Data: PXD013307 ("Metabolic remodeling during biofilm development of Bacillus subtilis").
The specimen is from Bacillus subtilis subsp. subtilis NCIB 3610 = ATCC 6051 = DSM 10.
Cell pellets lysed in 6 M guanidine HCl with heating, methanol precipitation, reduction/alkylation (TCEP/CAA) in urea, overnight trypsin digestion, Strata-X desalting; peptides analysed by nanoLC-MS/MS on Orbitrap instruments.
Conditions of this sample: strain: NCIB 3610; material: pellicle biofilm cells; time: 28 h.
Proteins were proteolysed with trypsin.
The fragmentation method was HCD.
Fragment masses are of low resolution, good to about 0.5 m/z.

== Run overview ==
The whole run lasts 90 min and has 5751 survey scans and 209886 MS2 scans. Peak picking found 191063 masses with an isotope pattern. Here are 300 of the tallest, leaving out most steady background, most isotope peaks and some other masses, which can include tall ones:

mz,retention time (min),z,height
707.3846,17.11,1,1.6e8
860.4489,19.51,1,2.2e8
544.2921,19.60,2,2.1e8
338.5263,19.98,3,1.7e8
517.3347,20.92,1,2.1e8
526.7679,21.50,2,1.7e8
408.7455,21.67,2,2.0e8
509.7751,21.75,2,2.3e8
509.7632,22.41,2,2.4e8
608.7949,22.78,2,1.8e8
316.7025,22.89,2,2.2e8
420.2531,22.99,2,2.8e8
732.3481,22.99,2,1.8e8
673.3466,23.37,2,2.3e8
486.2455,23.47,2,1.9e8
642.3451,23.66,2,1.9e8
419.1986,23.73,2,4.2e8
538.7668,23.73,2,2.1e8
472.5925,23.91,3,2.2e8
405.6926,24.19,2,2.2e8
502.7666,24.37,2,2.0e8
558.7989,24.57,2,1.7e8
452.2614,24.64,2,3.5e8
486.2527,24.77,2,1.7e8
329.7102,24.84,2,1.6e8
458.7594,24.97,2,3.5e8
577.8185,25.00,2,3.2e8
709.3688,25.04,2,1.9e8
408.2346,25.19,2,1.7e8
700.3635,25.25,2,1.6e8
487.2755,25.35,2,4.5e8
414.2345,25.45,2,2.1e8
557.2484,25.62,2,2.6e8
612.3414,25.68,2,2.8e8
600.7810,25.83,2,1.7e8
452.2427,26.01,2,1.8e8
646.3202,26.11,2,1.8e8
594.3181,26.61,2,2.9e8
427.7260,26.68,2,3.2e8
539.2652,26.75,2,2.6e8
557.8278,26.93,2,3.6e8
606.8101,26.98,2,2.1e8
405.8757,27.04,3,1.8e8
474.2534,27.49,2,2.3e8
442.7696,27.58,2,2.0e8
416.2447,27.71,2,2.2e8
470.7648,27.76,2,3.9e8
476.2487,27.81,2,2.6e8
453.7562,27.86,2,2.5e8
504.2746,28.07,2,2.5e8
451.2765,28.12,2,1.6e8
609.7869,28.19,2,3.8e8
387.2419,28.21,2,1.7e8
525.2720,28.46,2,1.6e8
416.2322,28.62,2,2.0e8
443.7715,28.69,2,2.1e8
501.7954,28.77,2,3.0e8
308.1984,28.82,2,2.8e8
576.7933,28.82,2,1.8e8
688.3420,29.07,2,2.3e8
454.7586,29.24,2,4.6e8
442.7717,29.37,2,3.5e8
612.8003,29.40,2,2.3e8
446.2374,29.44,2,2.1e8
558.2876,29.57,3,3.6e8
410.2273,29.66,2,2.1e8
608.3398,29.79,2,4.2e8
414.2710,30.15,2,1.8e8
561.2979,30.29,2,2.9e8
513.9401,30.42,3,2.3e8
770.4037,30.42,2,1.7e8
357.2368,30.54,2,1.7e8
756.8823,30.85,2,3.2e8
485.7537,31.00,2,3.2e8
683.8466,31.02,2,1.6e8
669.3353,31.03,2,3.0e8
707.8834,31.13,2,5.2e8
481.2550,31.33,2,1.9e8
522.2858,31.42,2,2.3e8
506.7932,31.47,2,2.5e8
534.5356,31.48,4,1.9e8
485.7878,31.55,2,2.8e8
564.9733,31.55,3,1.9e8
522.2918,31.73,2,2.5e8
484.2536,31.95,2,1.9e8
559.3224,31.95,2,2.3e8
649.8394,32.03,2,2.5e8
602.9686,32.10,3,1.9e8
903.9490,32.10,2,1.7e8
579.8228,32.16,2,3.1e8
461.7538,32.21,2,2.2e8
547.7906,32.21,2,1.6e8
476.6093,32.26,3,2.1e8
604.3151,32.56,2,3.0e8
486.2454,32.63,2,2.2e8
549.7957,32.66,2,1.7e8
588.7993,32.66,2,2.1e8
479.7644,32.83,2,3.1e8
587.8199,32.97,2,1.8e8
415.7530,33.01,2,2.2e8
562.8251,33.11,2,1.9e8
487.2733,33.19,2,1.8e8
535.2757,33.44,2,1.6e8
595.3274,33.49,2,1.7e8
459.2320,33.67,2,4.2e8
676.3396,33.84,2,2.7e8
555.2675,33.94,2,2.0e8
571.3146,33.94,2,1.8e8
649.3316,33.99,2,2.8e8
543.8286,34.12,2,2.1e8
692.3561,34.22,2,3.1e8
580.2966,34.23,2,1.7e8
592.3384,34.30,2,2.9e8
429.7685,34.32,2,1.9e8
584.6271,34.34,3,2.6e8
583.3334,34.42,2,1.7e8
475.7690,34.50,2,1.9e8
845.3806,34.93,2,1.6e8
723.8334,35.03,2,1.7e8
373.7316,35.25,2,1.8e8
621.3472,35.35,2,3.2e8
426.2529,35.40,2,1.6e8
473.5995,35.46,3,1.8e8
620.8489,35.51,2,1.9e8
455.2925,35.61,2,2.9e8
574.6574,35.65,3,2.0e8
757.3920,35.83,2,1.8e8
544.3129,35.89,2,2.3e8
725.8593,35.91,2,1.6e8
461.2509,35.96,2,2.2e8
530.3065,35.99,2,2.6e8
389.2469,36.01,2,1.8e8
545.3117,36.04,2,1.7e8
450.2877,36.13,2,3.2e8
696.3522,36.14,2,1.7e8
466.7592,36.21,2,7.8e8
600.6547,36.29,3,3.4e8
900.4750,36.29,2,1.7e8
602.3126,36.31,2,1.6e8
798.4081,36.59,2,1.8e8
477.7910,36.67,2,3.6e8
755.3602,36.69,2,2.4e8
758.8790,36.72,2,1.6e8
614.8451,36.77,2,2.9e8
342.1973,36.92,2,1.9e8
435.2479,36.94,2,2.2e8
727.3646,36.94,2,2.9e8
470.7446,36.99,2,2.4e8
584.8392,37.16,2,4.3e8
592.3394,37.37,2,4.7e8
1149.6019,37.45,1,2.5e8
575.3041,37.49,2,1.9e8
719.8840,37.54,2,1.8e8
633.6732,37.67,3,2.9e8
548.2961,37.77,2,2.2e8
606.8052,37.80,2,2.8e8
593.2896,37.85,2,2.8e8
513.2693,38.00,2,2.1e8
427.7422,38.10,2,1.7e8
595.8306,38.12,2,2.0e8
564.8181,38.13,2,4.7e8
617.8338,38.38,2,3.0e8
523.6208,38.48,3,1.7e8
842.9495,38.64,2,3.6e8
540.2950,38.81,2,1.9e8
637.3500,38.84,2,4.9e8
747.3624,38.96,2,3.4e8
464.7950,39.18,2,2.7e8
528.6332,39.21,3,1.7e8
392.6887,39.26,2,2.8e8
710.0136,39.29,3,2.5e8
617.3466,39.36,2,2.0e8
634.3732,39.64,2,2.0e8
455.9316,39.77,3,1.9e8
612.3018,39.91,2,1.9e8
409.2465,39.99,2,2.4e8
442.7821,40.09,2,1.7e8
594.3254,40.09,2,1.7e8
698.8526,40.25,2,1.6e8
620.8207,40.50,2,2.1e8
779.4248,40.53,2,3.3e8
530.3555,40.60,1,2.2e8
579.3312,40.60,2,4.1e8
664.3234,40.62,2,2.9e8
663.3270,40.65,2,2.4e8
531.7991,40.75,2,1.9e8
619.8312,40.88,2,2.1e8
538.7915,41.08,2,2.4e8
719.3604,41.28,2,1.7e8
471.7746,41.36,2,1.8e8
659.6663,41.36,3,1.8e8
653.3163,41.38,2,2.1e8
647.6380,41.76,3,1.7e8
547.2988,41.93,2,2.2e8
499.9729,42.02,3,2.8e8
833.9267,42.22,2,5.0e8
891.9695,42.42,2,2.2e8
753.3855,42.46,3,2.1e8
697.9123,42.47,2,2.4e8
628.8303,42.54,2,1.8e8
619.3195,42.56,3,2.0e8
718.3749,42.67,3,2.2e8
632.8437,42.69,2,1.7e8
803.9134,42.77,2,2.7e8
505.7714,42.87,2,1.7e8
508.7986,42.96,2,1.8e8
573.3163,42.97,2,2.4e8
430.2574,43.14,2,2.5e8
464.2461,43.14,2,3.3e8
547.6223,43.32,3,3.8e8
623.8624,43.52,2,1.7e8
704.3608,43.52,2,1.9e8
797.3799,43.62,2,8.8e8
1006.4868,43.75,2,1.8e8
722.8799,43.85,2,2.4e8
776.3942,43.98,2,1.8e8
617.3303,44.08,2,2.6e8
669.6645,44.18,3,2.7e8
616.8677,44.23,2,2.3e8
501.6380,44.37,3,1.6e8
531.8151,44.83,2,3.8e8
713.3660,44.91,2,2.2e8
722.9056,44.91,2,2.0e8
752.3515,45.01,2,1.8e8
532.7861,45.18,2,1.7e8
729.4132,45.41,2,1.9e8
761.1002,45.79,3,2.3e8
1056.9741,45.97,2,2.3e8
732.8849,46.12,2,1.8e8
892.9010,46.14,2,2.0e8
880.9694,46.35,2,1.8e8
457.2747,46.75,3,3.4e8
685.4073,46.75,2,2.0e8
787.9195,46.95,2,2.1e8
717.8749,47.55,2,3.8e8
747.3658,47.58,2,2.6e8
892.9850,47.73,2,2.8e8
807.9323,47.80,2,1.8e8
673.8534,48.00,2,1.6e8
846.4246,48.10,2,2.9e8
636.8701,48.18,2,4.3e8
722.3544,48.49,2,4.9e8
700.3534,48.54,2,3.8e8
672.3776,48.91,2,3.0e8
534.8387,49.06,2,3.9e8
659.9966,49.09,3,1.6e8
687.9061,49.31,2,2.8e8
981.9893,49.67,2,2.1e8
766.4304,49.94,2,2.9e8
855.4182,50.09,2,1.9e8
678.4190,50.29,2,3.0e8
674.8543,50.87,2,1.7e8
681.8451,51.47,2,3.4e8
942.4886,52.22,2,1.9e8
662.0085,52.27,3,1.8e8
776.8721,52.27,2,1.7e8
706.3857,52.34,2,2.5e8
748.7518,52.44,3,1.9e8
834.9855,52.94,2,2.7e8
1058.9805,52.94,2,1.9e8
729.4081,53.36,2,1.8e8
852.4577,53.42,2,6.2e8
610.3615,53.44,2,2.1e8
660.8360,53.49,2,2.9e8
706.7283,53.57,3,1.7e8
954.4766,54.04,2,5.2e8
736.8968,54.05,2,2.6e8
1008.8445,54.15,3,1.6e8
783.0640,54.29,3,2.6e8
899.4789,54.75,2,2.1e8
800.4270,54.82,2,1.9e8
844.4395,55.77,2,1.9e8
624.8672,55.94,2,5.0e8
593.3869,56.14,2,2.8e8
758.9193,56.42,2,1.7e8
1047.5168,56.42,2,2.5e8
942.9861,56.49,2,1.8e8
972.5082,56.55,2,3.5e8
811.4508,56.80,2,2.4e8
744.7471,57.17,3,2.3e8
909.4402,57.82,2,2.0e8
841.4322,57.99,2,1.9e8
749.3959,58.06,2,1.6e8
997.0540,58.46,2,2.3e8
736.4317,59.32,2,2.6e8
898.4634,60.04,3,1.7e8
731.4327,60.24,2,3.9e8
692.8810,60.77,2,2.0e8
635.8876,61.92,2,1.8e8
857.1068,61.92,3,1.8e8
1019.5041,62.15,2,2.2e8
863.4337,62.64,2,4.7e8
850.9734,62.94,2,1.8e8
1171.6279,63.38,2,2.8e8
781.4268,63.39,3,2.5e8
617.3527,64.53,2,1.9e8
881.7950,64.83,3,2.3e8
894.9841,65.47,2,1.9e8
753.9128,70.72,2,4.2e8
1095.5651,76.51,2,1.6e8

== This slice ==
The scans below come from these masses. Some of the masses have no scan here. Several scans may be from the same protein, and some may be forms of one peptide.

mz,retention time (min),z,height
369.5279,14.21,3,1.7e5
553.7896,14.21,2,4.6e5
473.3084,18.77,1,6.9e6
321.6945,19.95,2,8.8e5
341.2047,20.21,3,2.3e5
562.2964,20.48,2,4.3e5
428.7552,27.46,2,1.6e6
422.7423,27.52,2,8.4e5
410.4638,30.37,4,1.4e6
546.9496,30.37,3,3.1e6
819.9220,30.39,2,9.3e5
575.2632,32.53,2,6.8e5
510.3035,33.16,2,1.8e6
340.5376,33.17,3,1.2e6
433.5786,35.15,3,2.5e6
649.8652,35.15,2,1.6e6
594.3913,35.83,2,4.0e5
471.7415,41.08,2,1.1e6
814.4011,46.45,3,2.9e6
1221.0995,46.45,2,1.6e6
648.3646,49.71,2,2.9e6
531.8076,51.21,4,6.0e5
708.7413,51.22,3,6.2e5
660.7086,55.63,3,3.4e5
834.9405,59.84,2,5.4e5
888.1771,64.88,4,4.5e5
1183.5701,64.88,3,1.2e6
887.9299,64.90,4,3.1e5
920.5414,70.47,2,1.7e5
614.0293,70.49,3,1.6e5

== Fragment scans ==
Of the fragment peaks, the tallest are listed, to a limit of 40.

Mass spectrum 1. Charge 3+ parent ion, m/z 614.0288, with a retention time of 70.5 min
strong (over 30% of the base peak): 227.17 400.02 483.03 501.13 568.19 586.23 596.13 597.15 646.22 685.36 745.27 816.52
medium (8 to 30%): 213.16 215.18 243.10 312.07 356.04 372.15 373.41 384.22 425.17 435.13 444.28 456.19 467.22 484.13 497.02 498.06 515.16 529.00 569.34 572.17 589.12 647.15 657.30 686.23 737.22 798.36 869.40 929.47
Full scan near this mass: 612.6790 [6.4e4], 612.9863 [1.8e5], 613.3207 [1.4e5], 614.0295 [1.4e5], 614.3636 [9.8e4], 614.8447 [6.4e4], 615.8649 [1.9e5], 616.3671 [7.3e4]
Likeliest peptide: LIPDVLFLIAVGNNSVR
Chance of being right: 90%
Protein: UDP-N-acetylbacillosamine N-acetyltransferase (epsM, P71063)
Peak annotations: [(589.12, "y5"), (646.22, "y6 +G"), (745.27, "y7 +V"), (373.41, "y7++"), (816.52, "y8 +A"), (929.47, "y9 +I"), (227.17, "b2 +LI"), (572.17, "y5-NH3"), (456.19, "b8++ or y9-H2O++"), (647.15, "y6 iso1")]

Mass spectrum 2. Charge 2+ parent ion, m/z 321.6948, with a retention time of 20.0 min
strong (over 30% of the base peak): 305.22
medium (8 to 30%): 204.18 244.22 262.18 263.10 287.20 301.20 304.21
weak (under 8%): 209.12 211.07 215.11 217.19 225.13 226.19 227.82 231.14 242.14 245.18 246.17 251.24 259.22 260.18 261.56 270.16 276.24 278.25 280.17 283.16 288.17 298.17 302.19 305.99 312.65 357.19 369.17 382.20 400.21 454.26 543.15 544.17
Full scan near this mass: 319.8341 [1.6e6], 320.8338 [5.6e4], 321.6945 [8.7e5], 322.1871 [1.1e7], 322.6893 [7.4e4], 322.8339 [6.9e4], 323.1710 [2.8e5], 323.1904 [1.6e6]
Likeliest peptide: no confident match

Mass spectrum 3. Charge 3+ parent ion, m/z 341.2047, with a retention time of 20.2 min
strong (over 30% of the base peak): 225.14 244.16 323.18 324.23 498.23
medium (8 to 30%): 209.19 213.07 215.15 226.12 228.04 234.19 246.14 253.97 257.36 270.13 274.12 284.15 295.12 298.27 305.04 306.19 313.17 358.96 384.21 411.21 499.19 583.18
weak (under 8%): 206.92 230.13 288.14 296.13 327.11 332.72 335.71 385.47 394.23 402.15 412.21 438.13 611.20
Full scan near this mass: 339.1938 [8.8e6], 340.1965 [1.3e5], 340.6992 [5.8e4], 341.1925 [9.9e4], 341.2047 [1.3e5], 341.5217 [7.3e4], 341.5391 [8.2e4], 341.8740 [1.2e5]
Likeliest peptide: RIGGNLHVR
Chance of being right: 99%
Protein: Protein-arginine kinase activator protein (mcsA, P37569)
Peak annotations: [(274.12, "y2 +VR"), (411.21, "y3 +H"), (270.13, "b2 +RI"), (327.11, "b3 +G"), (384.21, "b4 +G"), (498.23, "b5 +N"), (611.20, "b6 +L"), (306.19, "b6++"), (394.23, "y3-NH3"), (412.21, "y3 iso1"), (499.19, "b5 iso1")]

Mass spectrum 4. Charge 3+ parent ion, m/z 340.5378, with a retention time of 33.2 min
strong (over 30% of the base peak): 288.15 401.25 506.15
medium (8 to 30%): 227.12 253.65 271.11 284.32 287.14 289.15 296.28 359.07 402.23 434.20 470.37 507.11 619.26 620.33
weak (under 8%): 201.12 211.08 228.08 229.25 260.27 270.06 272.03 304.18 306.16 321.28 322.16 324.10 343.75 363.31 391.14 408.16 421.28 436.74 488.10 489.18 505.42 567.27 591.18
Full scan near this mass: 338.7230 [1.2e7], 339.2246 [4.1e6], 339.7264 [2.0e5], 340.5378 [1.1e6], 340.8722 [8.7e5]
Likeliest peptide: FRSDLILR
Chance of being right: 99%
Protein: Pantothenate kinase (coaA, P54556)
Peak annotations: [(288.15, "y2 +LR"), (401.25, "y3 +I"), (201.12, "y3++"), (359.07, "y6++ +SDL"), (436.74, "y7++ +R"), (304.18, "b2 +FR"), (391.14, "b3 +S"), (506.15, "b4 +D"), (253.65, "b4++"), (619.26, "b5 +L"), (271.11, "y2-NH3"), (287.14, "b2-NH3"), (402.23, "y3 iso1"), (507.11, "b4 iso1"), (620.33, "b5 iso1")]

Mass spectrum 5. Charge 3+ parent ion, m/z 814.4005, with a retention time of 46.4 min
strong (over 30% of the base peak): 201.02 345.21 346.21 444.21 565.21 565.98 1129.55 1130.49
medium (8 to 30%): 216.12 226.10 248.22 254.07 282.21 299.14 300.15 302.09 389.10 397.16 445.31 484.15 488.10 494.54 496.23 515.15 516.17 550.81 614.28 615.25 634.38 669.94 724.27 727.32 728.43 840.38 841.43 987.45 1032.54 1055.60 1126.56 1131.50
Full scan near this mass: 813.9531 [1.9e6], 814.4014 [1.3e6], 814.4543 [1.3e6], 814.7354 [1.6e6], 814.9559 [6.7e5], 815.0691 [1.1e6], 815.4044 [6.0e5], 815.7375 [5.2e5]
Likeliest peptide: ANNNSGNSNNLLVPGAAQAIDQMK
Chance of being right: 90%
Protein: Small, acid-soluble spore protein A (sspA, P04831)
Peak annotations: [(634.38, "y5"), (1032.54, "y10"), (1129.55, "y11 +P"), (565.21, "y11++"), (615.25, "y12++ +V"), (300.15, "b3 +ANN"), (987.45, "b10"), (282.21, "b3-H2O"), (397.16, "b4-NH3"), (484.15, "b5-NH3"), (1130.49, "y11 iso1")]

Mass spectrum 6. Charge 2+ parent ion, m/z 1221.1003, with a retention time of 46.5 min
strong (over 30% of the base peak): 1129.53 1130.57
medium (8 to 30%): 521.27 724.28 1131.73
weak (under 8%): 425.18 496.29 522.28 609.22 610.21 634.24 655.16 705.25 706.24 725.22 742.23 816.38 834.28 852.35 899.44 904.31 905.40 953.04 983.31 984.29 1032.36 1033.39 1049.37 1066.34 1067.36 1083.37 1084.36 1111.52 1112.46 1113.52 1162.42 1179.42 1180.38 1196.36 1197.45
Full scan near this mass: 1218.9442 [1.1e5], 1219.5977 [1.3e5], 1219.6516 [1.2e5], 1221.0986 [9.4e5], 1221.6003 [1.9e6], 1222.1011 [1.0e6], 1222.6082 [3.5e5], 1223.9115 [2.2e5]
The same neutral mass as scan 5, at another charge and at about the same time. Recurring here: scan 5's y5, y10 and y11.
Likeliest peptide: ANNNSGNSNNLLVPGAAQAIDQMK
Chance of being right: 90%
Protein: Small, acid-soluble spore protein A (sspA, P04831)
Peak annotations: [(521.27, "y4"), (634.24, "y5 +I"), (705.25, "y6 +A"), (904.31, "y8 +AQ"), (1032.36, "y10 +GA"), (1129.53, "y11 +P"), (816.38, "y7-NH3"), (1111.52, "y11-H2O"), (1112.46, "y11-NH3"), (655.16, "b7-NH3"), (742.23, "b8-NH3"), (1083.37, "b11-NH3"), (1196.36, "b12-NH3"), (522.28, "y4 iso1"), (1033.39, "y10 iso1"), (1084.36, "b11-NH3 iso1"), (1113.52, "y11-NH3 iso1"), (1197.45, "b12-NH3 iso1")]

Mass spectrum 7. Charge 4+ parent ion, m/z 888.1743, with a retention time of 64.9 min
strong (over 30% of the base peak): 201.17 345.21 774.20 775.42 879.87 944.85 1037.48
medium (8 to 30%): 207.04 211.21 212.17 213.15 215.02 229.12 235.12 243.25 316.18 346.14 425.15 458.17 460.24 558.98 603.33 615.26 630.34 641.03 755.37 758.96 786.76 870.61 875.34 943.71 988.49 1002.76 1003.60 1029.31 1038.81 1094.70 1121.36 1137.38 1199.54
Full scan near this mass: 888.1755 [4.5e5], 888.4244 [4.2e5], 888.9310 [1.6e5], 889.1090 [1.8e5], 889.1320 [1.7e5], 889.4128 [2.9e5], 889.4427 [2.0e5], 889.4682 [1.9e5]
Likeliest peptide: DLSDQEADEMAASIWESVNRPN[+0.9840]LYENILPTK
Chance of being right: 35%
Other candidates: DLSDQEADEMAASIWESVNRPNLYEN[+0.9840]ILPTK, 25%; DLSDQEADEMAASIWESVN[+0.9840]RPNLYENILPTK, 25%; another sequence or form, 15%
The fragments leave the site open.
Protein: Pantothenate kinase (coaA, P54556)
Peak annotations (first sequence): [(345.21, "y3 +PTK"), (458.17, "y4 +L"), (879.87, "y15++"), (944.85, "y16++ +E"), (630.34, "y16+++"), (758.96, "y19+++ +SIW"), (229.12, "b2 +DL"), (316.18, "b3 +S"), (211.21, "b2-H2O"), (201.17, "a2"), (603.33, "y10++ or b11++"), (1037.48, "y17++ or b19-H2O++")]

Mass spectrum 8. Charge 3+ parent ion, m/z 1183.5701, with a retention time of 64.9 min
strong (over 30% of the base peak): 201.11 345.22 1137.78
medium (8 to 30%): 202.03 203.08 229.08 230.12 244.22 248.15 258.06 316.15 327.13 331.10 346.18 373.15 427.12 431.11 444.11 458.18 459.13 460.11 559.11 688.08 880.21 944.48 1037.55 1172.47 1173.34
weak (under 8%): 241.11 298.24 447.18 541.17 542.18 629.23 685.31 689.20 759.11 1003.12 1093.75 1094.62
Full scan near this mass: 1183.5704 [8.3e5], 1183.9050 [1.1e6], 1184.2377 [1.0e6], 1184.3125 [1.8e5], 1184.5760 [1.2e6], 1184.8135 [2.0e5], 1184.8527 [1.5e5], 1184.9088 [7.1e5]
Likeliest peptide: DLSDQEADEMAASIWESVNRPNLYENILPTK
Chance of being right: 99%
Protein: Pantothenate kinase (coaA, P54556)
Peak annotations: [(248.15, "y2 +TK"), (345.22, "y3 +P"), (458.18, "y4 +L"), (685.31, "y6 +NI"), (944.48, "y16++"), (1093.75, "y18++ +IW"), (229.08, "b2 +DL"), (316.15, "b3 +S"), (431.11, "b4 +D"), (559.11, "b5 +Q"), (1173.34, "b21++"), (327.13, "y3-H2O"), (541.17, "b5-H2O"), (201.11, "a2")]

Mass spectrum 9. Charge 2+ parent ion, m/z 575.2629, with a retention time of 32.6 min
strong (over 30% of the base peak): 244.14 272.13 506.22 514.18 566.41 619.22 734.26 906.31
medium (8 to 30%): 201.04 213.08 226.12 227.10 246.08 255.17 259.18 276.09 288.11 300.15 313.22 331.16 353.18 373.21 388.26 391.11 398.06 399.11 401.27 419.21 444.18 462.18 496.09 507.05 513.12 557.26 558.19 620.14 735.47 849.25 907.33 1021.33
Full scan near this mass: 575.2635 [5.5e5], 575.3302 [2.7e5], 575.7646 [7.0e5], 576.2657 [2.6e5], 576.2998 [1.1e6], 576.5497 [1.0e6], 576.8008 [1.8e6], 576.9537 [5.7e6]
Likeliest peptide: QDGDDLSFPR
Chance of being right: 99%
Protein: Putative glycosyltransferase EpsE (epsE, P71054)
Peak annotations: [(272.13, "y2 +PR"), (419.21, "y3 +F"), (506.22, "y4 +S"), (619.22, "y5 +L"), (734.26, "y6 +D"), (849.25, "y7 +D"), (906.31, "y8 +G"), (1021.33, "y9 +D"), (244.14, "b2 +QD"), (255.17, "y2-NH3"), (401.27, "y3-H2O"), (226.12, "b2-H2O"), (227.10, "b2-NH3"), (398.06, "b4-H2O"), (399.11, "b4-NH3"), (513.12, "b5-H2O"), (514.18, "b5-NH3"), (566.41, "parent-H2O++"), (507.05, "y4 iso1"), (620.14, "y5 iso1"), (907.33, "y8 iso1")]

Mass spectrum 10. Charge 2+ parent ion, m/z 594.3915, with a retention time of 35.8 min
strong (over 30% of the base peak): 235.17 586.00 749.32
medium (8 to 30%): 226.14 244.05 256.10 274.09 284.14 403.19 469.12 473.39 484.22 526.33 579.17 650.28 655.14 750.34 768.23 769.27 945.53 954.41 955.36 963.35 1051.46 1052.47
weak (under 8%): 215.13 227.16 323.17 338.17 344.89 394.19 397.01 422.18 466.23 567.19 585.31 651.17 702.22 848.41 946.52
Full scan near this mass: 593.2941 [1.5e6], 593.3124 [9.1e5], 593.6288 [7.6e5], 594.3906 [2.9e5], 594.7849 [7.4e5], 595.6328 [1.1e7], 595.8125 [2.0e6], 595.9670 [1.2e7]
Likeliest peptide: not identified

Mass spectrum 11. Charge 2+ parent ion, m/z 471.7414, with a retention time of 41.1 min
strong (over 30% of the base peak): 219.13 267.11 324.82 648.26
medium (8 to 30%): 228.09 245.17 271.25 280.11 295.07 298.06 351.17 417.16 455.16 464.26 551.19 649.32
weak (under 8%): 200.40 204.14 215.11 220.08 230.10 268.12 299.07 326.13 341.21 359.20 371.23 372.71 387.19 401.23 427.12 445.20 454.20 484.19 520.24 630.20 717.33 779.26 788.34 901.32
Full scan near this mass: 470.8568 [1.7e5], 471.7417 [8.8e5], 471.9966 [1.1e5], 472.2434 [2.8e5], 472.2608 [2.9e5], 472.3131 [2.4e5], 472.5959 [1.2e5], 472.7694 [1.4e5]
Likeliest peptide: YMPSIFGK
Chance of being right: 99%
Protein: Glutamate/serine transporter AimA (aimA, Q45577)
Peak annotations: [(204.14, "y2 +GK"), (351.17, "y3 +F"), (464.26, "y4 +I"), (551.19, "y5 +S"), (648.26, "y6 +P"), (324.82, "y6++"), (295.07, "b2 +YM"), (267.11, "a2"), (649.32, "y6 iso1")]

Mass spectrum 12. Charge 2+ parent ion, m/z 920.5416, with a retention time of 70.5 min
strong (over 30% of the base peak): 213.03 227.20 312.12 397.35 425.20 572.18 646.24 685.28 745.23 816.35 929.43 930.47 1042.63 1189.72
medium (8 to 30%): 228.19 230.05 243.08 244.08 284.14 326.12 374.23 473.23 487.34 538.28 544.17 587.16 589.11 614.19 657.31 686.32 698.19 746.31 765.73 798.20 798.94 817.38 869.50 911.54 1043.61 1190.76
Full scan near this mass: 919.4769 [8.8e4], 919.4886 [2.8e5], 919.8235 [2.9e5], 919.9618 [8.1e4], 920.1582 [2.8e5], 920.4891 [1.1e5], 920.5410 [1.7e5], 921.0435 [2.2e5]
The same neutral mass as scan 1, in a different charge state and at about the same time. The peaks in common include scan 1's b2, y5, y6, y7, y8 and y9.
Likeliest peptide: LIPDVLFLIAVGNNSVR
Chance of being right: 99%
Protein: UDP-N-acetylbacillosamine N-acetyltransferase (epsM, P71063)
Peak annotations: [(589.11, "y5"), (646.24, "y6 +G"), (745.23, "y7 +V"), (816.35, "y8 +A"), (929.43, "y9 +I"), (1042.63, "y10 +L"), (1189.72, "y11 +F"), (227.20, "b2 +LI"), (538.28, "b5 +PDV"), (746.31, "y7 iso1"), (817.38, "y8 iso1"), (930.47, "y9 iso1"), (1043.61, "y10 iso1"), (1190.76, "y11 iso1")]

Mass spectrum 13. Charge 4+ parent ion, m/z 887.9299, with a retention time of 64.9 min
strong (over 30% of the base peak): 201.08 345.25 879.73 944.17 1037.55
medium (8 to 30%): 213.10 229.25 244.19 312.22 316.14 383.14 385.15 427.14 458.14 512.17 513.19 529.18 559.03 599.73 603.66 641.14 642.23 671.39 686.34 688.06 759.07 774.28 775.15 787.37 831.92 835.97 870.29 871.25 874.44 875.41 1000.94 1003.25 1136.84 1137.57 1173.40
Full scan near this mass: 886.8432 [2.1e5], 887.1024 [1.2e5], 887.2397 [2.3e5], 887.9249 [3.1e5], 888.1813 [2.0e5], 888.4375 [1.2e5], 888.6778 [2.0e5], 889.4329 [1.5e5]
Same neutral mass as scan 8, in a different charge state and at about the same time. Recurring here: scan 8's b2, b3, b5, b21++, y3, y4 and y16++.
Likeliest peptide: DLSDQEADEMAASIWESVNRPNLYENILPTK
Chance of being right: 90%
Protein: Pantothenate kinase (coaA, P54556)
Peak annotations: [(345.25, "y3 +PTK"), (458.14, "y4 +L"), (835.97, "y14++"), (879.73, "y15++ +S"), (944.17, "y16++ +E"), (1137.57, "y19++ +SIW"), (229.25, "b2 +DL"), (316.14, "b3 +S"), (559.03, "b5 +DQ"), (688.06, "b6 +E"), (759.07, "b7 +A"), (874.44, "b8 +D"), (1003.25, "b9 +E"), (831.92, "b15++"), (1173.40, "b21++"), (201.08, "a2")]

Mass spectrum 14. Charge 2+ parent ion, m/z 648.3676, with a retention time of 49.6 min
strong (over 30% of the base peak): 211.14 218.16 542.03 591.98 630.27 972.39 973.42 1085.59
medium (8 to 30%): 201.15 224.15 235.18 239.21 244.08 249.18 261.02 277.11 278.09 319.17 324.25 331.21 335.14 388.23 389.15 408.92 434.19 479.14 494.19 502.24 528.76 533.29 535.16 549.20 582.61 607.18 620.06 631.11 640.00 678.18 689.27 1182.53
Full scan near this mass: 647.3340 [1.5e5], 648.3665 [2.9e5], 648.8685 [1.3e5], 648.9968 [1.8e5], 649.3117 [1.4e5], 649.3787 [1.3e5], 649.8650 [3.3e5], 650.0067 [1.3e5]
Likeliest peptide: LPLSDYIYIAK
Chance of being right: 99%
Protein: Putative glycosyltransferase EpsE (epsE, P71054)
Peak annotations: [(218.16, "y2 +AK"), (331.21, "y3 +I"), (494.19, "y4 +Y"), (972.39, "y8"), (1085.59, "y9 +L"), (1182.53, "y10 +P"), (591.98, "y10++"), (211.14, "b2 +LP"), (324.25, "b3 +L"), (689.27, "b6 +SDY"), (201.15, "y2-NH3"), (434.19, "y7-H2O++"), (973.42, "y8 iso1")]

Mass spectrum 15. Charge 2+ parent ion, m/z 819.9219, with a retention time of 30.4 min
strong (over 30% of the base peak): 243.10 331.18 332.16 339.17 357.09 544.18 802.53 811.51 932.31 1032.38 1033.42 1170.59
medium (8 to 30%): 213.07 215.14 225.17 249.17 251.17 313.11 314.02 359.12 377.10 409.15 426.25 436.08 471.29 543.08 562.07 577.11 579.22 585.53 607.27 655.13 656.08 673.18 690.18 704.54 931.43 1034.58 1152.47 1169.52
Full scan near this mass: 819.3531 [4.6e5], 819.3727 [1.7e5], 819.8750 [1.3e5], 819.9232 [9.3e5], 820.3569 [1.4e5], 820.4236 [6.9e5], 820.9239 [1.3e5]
Likeliest peptide: ELNLHTLYTQHNR
Chance of being right: 99%
Protein: Pantothenate kinase (coaA, P54556)
Peak annotations: [(426.25, "y3 +HNR"), (655.13, "y5 +TQ"), (931.43, "y7 +LY"), (1032.38, "y8 +T"), (1169.52, "y9 +H"), (585.53, "y9++"), (243.10, "b2 +EL"), (357.09, "b3 +N"), (607.27, "b5 +LH"), (409.15, "y3-NH3"), (1152.47, "y9-NH3"), (225.17, "b2-H2O"), (339.17, "b3-H2O"), (215.14, "a2"), (579.22, "a5")]

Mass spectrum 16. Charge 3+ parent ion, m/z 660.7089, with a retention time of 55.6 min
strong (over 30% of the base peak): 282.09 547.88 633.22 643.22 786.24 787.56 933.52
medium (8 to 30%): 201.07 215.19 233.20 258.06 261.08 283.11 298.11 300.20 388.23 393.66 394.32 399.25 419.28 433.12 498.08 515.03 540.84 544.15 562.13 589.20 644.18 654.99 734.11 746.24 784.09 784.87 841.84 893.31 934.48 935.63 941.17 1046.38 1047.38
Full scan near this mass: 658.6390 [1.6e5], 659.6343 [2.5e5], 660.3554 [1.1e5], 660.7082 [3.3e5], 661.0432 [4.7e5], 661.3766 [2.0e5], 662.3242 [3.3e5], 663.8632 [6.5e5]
Likeliest peptide: VSLITTDGFLFPTAELKK
Chance of being right: 99%
Protein: Pantothenate kinase (coaA, P54556)
Peak annotations: [(388.23, "y3 +LKK"), (786.24, "y7"), (933.52, "y8 +F"), (734.11, "y13++"), (784.87, "y14++ +T"), (941.17, "y17++ +SLI"), (300.20, "b3 +VSL"), (787.56, "b8"), (1047.38, "b10 +FL"), (282.09, "b3-H2O"), (654.99, "parent-H2O+++")]

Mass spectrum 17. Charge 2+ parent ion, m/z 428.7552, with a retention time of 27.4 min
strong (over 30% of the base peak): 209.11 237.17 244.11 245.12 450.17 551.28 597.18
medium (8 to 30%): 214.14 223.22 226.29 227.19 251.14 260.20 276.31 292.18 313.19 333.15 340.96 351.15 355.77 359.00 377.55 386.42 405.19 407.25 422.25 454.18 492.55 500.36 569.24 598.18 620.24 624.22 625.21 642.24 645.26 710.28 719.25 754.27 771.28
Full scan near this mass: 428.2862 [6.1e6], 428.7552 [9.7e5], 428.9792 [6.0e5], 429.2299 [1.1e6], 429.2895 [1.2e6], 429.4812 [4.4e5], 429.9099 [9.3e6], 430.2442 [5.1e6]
Likeliest peptide: HVNVFLK
Chance of being right: 99%
Protein: Pantothenate kinase (coaA, P54556)
Peak annotations: [(260.20, "y2 +LK"), (407.25, "y3 +F"), (620.24, "y5 +NV"), (719.25, "y6 +V"), (237.17, "b2 +HV"), (351.15, "b3 +N"), (450.17, "b4 +V"), (597.18, "b5 +F"), (710.28, "b6 +L"), (333.15, "b3-H2O"), (209.11, "a2"), (598.18, "b5 iso1")]

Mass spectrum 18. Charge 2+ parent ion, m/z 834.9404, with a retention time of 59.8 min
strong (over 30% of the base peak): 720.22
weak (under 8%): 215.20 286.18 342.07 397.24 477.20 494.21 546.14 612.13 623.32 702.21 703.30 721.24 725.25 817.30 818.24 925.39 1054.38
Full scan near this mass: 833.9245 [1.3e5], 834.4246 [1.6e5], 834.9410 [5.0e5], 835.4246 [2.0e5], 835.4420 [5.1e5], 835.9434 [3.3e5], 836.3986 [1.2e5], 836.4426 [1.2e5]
Likeliest peptide: TLAESIESILSQSYK
Chance of being right: 90%
Protein: Putative glycosyltransferase EpsE (epsE, P71054)
Peak annotations: [(725.25, "y6")]

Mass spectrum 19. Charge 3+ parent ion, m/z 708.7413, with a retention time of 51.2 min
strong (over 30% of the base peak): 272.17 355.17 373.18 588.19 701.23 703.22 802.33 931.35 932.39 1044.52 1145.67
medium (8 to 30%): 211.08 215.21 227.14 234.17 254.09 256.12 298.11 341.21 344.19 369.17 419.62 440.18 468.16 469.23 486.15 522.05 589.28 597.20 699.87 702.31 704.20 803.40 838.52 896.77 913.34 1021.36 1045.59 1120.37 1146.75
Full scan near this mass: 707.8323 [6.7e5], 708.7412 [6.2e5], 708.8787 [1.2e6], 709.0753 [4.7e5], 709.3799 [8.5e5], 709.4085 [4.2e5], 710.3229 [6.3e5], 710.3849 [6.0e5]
Likeliest peptide: LGLGKDDFITLIHPSAIVSK
Chance of being right: 90%
Protein: UDP-N-acetylbacillosamine N-acetyltransferase (epsM, P71063)
Peak annotations: [(234.17, "y2 +SK"), (701.23, "y7"), (838.52, "y8 +H"), (341.21, "b4"), (896.77, "b17++"), (522.05, "b10-H2O++"), (256.12, "a3"), (702.31, "y7 iso1")]

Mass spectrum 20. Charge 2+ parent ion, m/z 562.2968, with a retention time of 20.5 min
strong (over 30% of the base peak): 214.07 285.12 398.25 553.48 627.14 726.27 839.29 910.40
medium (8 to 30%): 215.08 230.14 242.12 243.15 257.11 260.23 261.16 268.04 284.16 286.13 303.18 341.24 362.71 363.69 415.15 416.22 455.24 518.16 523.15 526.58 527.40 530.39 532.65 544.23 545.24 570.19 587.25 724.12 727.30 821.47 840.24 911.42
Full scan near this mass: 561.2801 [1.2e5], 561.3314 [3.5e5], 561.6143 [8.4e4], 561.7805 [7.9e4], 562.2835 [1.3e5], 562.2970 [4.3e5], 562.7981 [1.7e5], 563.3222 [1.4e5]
Likeliest peptide: NVAIVGDGGHGK
Chance of being right: 99%
Protein: UDP-N-acetylbacillosamine N-acetyltransferase (epsM, P71063)
Peak annotations: [(341.24, "y3 +HGK"), (455.24, "y5 +GG"), (570.19, "y6 +D"), (627.14, "y7 +G"), (726.27, "y8 +V"), (363.69, "y8++"), (839.29, "y9 +I"), (910.40, "y10 +A"), (214.07, "b2 +NV"), (285.12, "b3 +A"), (268.04, "b3-NH3"), (257.11, "a3"), (398.25, "b4 or y4"), (553.48, "parent-H2O++"), (727.30, "y8 iso1"), (840.24, "y9 iso1"), (911.42, "y10 iso1")]

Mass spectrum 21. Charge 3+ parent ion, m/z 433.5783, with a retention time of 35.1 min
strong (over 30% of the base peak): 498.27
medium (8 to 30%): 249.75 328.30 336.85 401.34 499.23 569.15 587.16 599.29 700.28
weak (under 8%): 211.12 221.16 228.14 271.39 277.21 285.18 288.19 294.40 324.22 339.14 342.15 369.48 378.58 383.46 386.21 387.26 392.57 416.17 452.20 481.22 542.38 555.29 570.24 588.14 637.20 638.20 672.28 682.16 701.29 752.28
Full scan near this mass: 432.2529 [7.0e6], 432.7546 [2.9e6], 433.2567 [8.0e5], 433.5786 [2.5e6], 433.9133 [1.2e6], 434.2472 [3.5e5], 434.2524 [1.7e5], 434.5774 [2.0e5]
Likeliest peptide: TFHSNITPILR
Chance of being right: 99%
Protein: Protein-arginine kinase activator protein (mcsA, P37569)
Peak annotations: [(288.19, "y2 +LR"), (498.27, "y4 +PI"), (249.75, "y4++"), (386.21, "b3 +TFH"), (587.16, "b5 +SN"), (700.28, "b6 +I"), (481.22, "y4-NH3"), (569.15, "b5-H2O"), (221.16, "a2"), (401.34, "b7++ or y3"), (599.29, "y5 or y10++"), (499.23, "y4 iso1"), (570.24, "b5-H2O iso1"), (588.14, "b5 iso1"), (701.29, "b6 iso1")]

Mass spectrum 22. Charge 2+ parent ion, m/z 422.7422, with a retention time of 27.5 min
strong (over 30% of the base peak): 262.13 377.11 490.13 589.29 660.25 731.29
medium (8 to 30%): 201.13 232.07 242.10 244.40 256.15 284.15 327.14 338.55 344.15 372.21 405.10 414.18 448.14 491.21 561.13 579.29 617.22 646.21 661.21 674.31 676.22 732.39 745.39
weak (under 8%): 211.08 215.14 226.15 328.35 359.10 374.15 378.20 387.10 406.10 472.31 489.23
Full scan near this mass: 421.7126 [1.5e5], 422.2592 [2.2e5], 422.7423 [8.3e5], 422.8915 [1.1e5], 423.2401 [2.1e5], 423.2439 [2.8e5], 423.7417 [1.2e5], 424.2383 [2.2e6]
Likeliest peptide: LAAVLDDK
Chance of being right: 99%
Protein: UDP-N-acetylbacillosamine N-acetyltransferase (epsM, P71063)
Peak annotations: [(262.13, "y2 +DK"), (377.11, "y3 +D"), (490.13, "y4 +L"), (589.29, "y5 +V"), (660.25, "y6 +A"), (731.29, "y7 +A"), (256.15, "b3 +LAA"), (359.10, "y3-H2O"), (472.31, "y4-H2O"), (327.14, "a4"), (378.20, "y3 iso1"), (491.21, "y4 iso1"), (661.21, "y6 iso1"), (732.39, "y7 iso1")]

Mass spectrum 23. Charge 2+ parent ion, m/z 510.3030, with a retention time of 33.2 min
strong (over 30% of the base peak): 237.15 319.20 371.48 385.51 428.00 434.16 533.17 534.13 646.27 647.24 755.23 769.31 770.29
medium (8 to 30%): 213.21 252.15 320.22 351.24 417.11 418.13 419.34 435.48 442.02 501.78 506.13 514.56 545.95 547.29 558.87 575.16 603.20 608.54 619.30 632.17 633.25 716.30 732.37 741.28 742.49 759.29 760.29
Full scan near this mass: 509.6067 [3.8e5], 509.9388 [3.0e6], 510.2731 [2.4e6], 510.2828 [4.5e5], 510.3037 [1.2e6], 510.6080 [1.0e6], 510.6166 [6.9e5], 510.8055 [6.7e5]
Likeliest peptide: FRSDLILR
Chance of being right: 90%
Protein: Pantothenate kinase (coaA, P54556)
Peak annotations: [(514.56, "y4"), (716.30, "y6 +SD"), (506.13, "b4"), (619.30, "b5 +L"), (732.37, "b6 +I")]

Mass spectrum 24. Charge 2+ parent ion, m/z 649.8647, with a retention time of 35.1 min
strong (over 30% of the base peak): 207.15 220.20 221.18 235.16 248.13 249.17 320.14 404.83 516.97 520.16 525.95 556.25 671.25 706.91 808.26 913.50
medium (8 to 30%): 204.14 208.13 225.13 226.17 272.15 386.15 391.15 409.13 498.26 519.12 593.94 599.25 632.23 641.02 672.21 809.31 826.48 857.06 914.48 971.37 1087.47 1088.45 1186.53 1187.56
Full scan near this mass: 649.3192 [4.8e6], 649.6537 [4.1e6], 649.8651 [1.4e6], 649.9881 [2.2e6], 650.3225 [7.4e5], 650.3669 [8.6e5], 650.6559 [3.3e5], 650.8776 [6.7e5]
Likeliest peptide: TFHSNITPILR
Chance of being right: 99%
Protein: Protein-arginine kinase activator protein (mcsA, P37569)
Peak annotations: [(498.26, "y4"), (826.48, "y7 +NIT"), (913.50, "y8 +S"), (525.95, "y9++ +H"), (249.17, "b2 +TF"), (386.15, "b3 +H"), (221.18, "a2"), (599.25, "y5 or y10++"), (641.02, "parent-H2O++"), (914.48, "y8 iso1")]

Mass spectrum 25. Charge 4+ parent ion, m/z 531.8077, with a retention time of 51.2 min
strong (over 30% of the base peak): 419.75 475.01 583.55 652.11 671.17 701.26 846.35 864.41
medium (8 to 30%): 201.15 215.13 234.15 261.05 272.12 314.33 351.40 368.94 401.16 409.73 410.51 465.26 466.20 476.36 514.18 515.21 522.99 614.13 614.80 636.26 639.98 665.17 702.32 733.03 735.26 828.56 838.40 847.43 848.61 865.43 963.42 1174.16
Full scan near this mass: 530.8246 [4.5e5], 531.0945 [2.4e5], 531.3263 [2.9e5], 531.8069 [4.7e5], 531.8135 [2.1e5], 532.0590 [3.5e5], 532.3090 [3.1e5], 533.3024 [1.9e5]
Same neutral mass as scan 19, at another charge and at about the same time. Recurring here: that scan's y2, y7 and y8.
Likeliest peptide: LGLGKDDFITLIHPSAIVSK
Chance of being right: 99%
Protein: UDP-N-acetylbacillosamine N-acetyltransferase (epsM, P71063)
Peak annotations: [(234.15, "y2 +SK"), (701.26, "y7"), (351.40, "y7++"), (838.40, "y8 +H"), (419.75, "y8++"), (583.55, "y11++ +TLI"), (639.98, "y12++ +I"), (828.56, "y15++ +DDF"), (652.11, "y18+++ +LGK"), (671.17, "y19+++ +G"), (846.35, "b8"), (476.36, "y9++ or y13+++"), (702.32, "y7 iso1"), (847.43, "b8 iso1")]

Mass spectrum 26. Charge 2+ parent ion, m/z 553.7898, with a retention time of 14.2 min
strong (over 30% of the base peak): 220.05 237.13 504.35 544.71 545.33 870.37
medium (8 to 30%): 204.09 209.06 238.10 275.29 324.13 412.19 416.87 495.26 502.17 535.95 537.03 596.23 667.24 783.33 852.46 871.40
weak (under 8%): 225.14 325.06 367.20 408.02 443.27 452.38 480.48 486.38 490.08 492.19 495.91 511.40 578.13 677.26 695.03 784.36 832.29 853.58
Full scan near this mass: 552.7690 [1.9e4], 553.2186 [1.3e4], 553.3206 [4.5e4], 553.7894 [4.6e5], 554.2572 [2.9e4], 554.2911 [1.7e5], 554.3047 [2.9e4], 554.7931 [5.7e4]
Likeliest peptide: VHSGNTVHAGK
Chance of being right: 99%
Protein: Protein-arginine kinase activator protein (mcsA, P37569)
Peak annotations: [(204.09, "y2 +GK"), (275.29, "y3 +A"), (412.19, "y4 +H"), (511.40, "y5 +V"), (783.33, "y8 +GNT"), (870.37, "y9 +S"), (504.35, "y10++ +H"), (237.13, "b2 +VH"), (324.13, "b3 +S"), (495.26, "b5 +GN"), (596.23, "b6 +T"), (832.29, "b8 +VH"), (416.87, "b8++"), (852.46, "y9-H2O"), (677.26, "b7-H2O"), (209.06, "a2"), (544.71, "parent-H2O++"), (784.36, "y8 iso1"), (853.58, "y9-H2O iso1"), (871.40, "y9 iso1")]

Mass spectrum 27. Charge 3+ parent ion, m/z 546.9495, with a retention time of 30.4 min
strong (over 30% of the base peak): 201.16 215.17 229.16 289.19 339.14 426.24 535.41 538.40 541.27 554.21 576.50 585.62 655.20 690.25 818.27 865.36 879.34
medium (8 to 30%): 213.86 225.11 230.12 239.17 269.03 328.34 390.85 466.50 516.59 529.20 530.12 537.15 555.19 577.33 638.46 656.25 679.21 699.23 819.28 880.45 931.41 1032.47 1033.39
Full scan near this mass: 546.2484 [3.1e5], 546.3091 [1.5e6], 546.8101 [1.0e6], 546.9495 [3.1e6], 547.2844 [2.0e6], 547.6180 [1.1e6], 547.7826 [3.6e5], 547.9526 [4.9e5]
Same neutral mass as scan 15, at another charge and at about the same time. The peaks in common include scan 15's y3, y5, y7, y8 and y9++.
Likeliest peptide: ELNLHTLYTQHNR
Chance of being right: 99%
Protein: Pantothenate kinase (coaA, P54556)
Peak annotations: [(289.19, "y2 +NR"), (426.24, "y3 +H"), (213.86, "y3++"), (554.21, "y4 +Q"), (655.20, "y5 +T"), (328.34, "y5++"), (818.27, "y6 +Y"), (931.41, "y7 +L"), (1032.47, "y8 +T"), (516.59, "y8++"), (585.62, "y9++ +H"), (390.85, "y9+++"), (699.23, "y11++ +NL"), (537.15, "y4-NH3"), (225.11, "b2-H2O"), (215.17, "a2"), (339.14, "b3-H2O or y8-H2O+++"), (466.50, "y7++ or y11+++"), (541.27, "parent-H2O+++"), (555.19, "y4 iso1"), (656.25, "y5 iso1")]

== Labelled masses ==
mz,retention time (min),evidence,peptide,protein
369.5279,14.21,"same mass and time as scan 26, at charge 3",VHSGNTVHAGK,mcsA
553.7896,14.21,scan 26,VHSGNTVHAGK,mcsA
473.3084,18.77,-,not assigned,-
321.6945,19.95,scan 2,not assigned,-
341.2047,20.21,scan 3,RIGGNLHVR,mcsA
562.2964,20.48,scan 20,NVAIVGDGGHGK,epsM
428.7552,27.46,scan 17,HVNVFLK,coaA
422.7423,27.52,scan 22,LAAVLDDK,epsM
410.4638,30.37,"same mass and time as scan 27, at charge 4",ELNLHTLYTQHNR,coaA
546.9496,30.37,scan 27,ELNLHTLYTQHNR,coaA
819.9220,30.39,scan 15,ELNLHTLYTQHNR,coaA
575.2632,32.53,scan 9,QDGDDLSFPR,epsE
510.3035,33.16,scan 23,FRSDLILR,coaA
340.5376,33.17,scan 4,FRSDLILR,coaA
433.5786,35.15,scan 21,TFHSNITPILR,mcsA
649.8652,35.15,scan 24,TFHSNITPILR,mcsA
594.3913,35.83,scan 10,not assigned,-
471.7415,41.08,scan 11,YMPSIFGK,aimA
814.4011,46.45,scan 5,ANNNSGNSNNLLVPGAAQAIDQMK,sspA
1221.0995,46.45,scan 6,ANNNSGNSNNLLVPGAAQAIDQMK,sspA
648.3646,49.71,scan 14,LPLSDYIYIAK,epsE
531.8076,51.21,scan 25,LGLGKDDFITLIHPSAIVSK,epsM
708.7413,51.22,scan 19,LGLGKDDFITLIHPSAIVSK,epsM
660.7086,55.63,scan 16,VSLITTDGFLFPTAELKK,coaA
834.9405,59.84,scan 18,TLAESIESILSQSYK,epsE
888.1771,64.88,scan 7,DLSDQEADEMAASIWESVNRPN[+0.9840]LYENILPTK (site uncertain),coaA
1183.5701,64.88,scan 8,DLSDQEADEMAASIWESVNRPNLYENILPTK,coaA
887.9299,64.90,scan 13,DLSDQEADEMAASIWESVNRPNLYENILPTK,coaA
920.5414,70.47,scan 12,LIPDVLFLIAVGNNSVR,epsM
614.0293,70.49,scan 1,LIPDVLFLIAVGNNSVR,epsM

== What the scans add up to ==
- Scans 1, 12, 19, 20, 22 and 25: 4 peptides of UDP-N-acetylbacillosamine N-acetyltransferase (epsM, P71063). These scans cover residues 3-14, 28-35, 59-75 and 82-101 of its 216 residues.
- Scans 3, 21, 24 and 26: 3 peptides of Protein-arginine kinase activator protein (mcsA, P37569). These scans cover residues 105-115, 117-127 and 131-139 of its 185 residues.
- Scans 4, 7, 8, 13, 15, 16, 17, 23 and 27: 5 peptides of Pantothenate kinase (coaA, P54556). These scans cover residues 5-17, 75-81, 122-139 and 266-304 of its 319 residues.
- Scans 9, 14 and 18: 3 peptides of Putative glycosyltransferase EpsE (epsE, P71054). These scans cover residues 19-33, 93-102 and 237-247 of its 278 residues.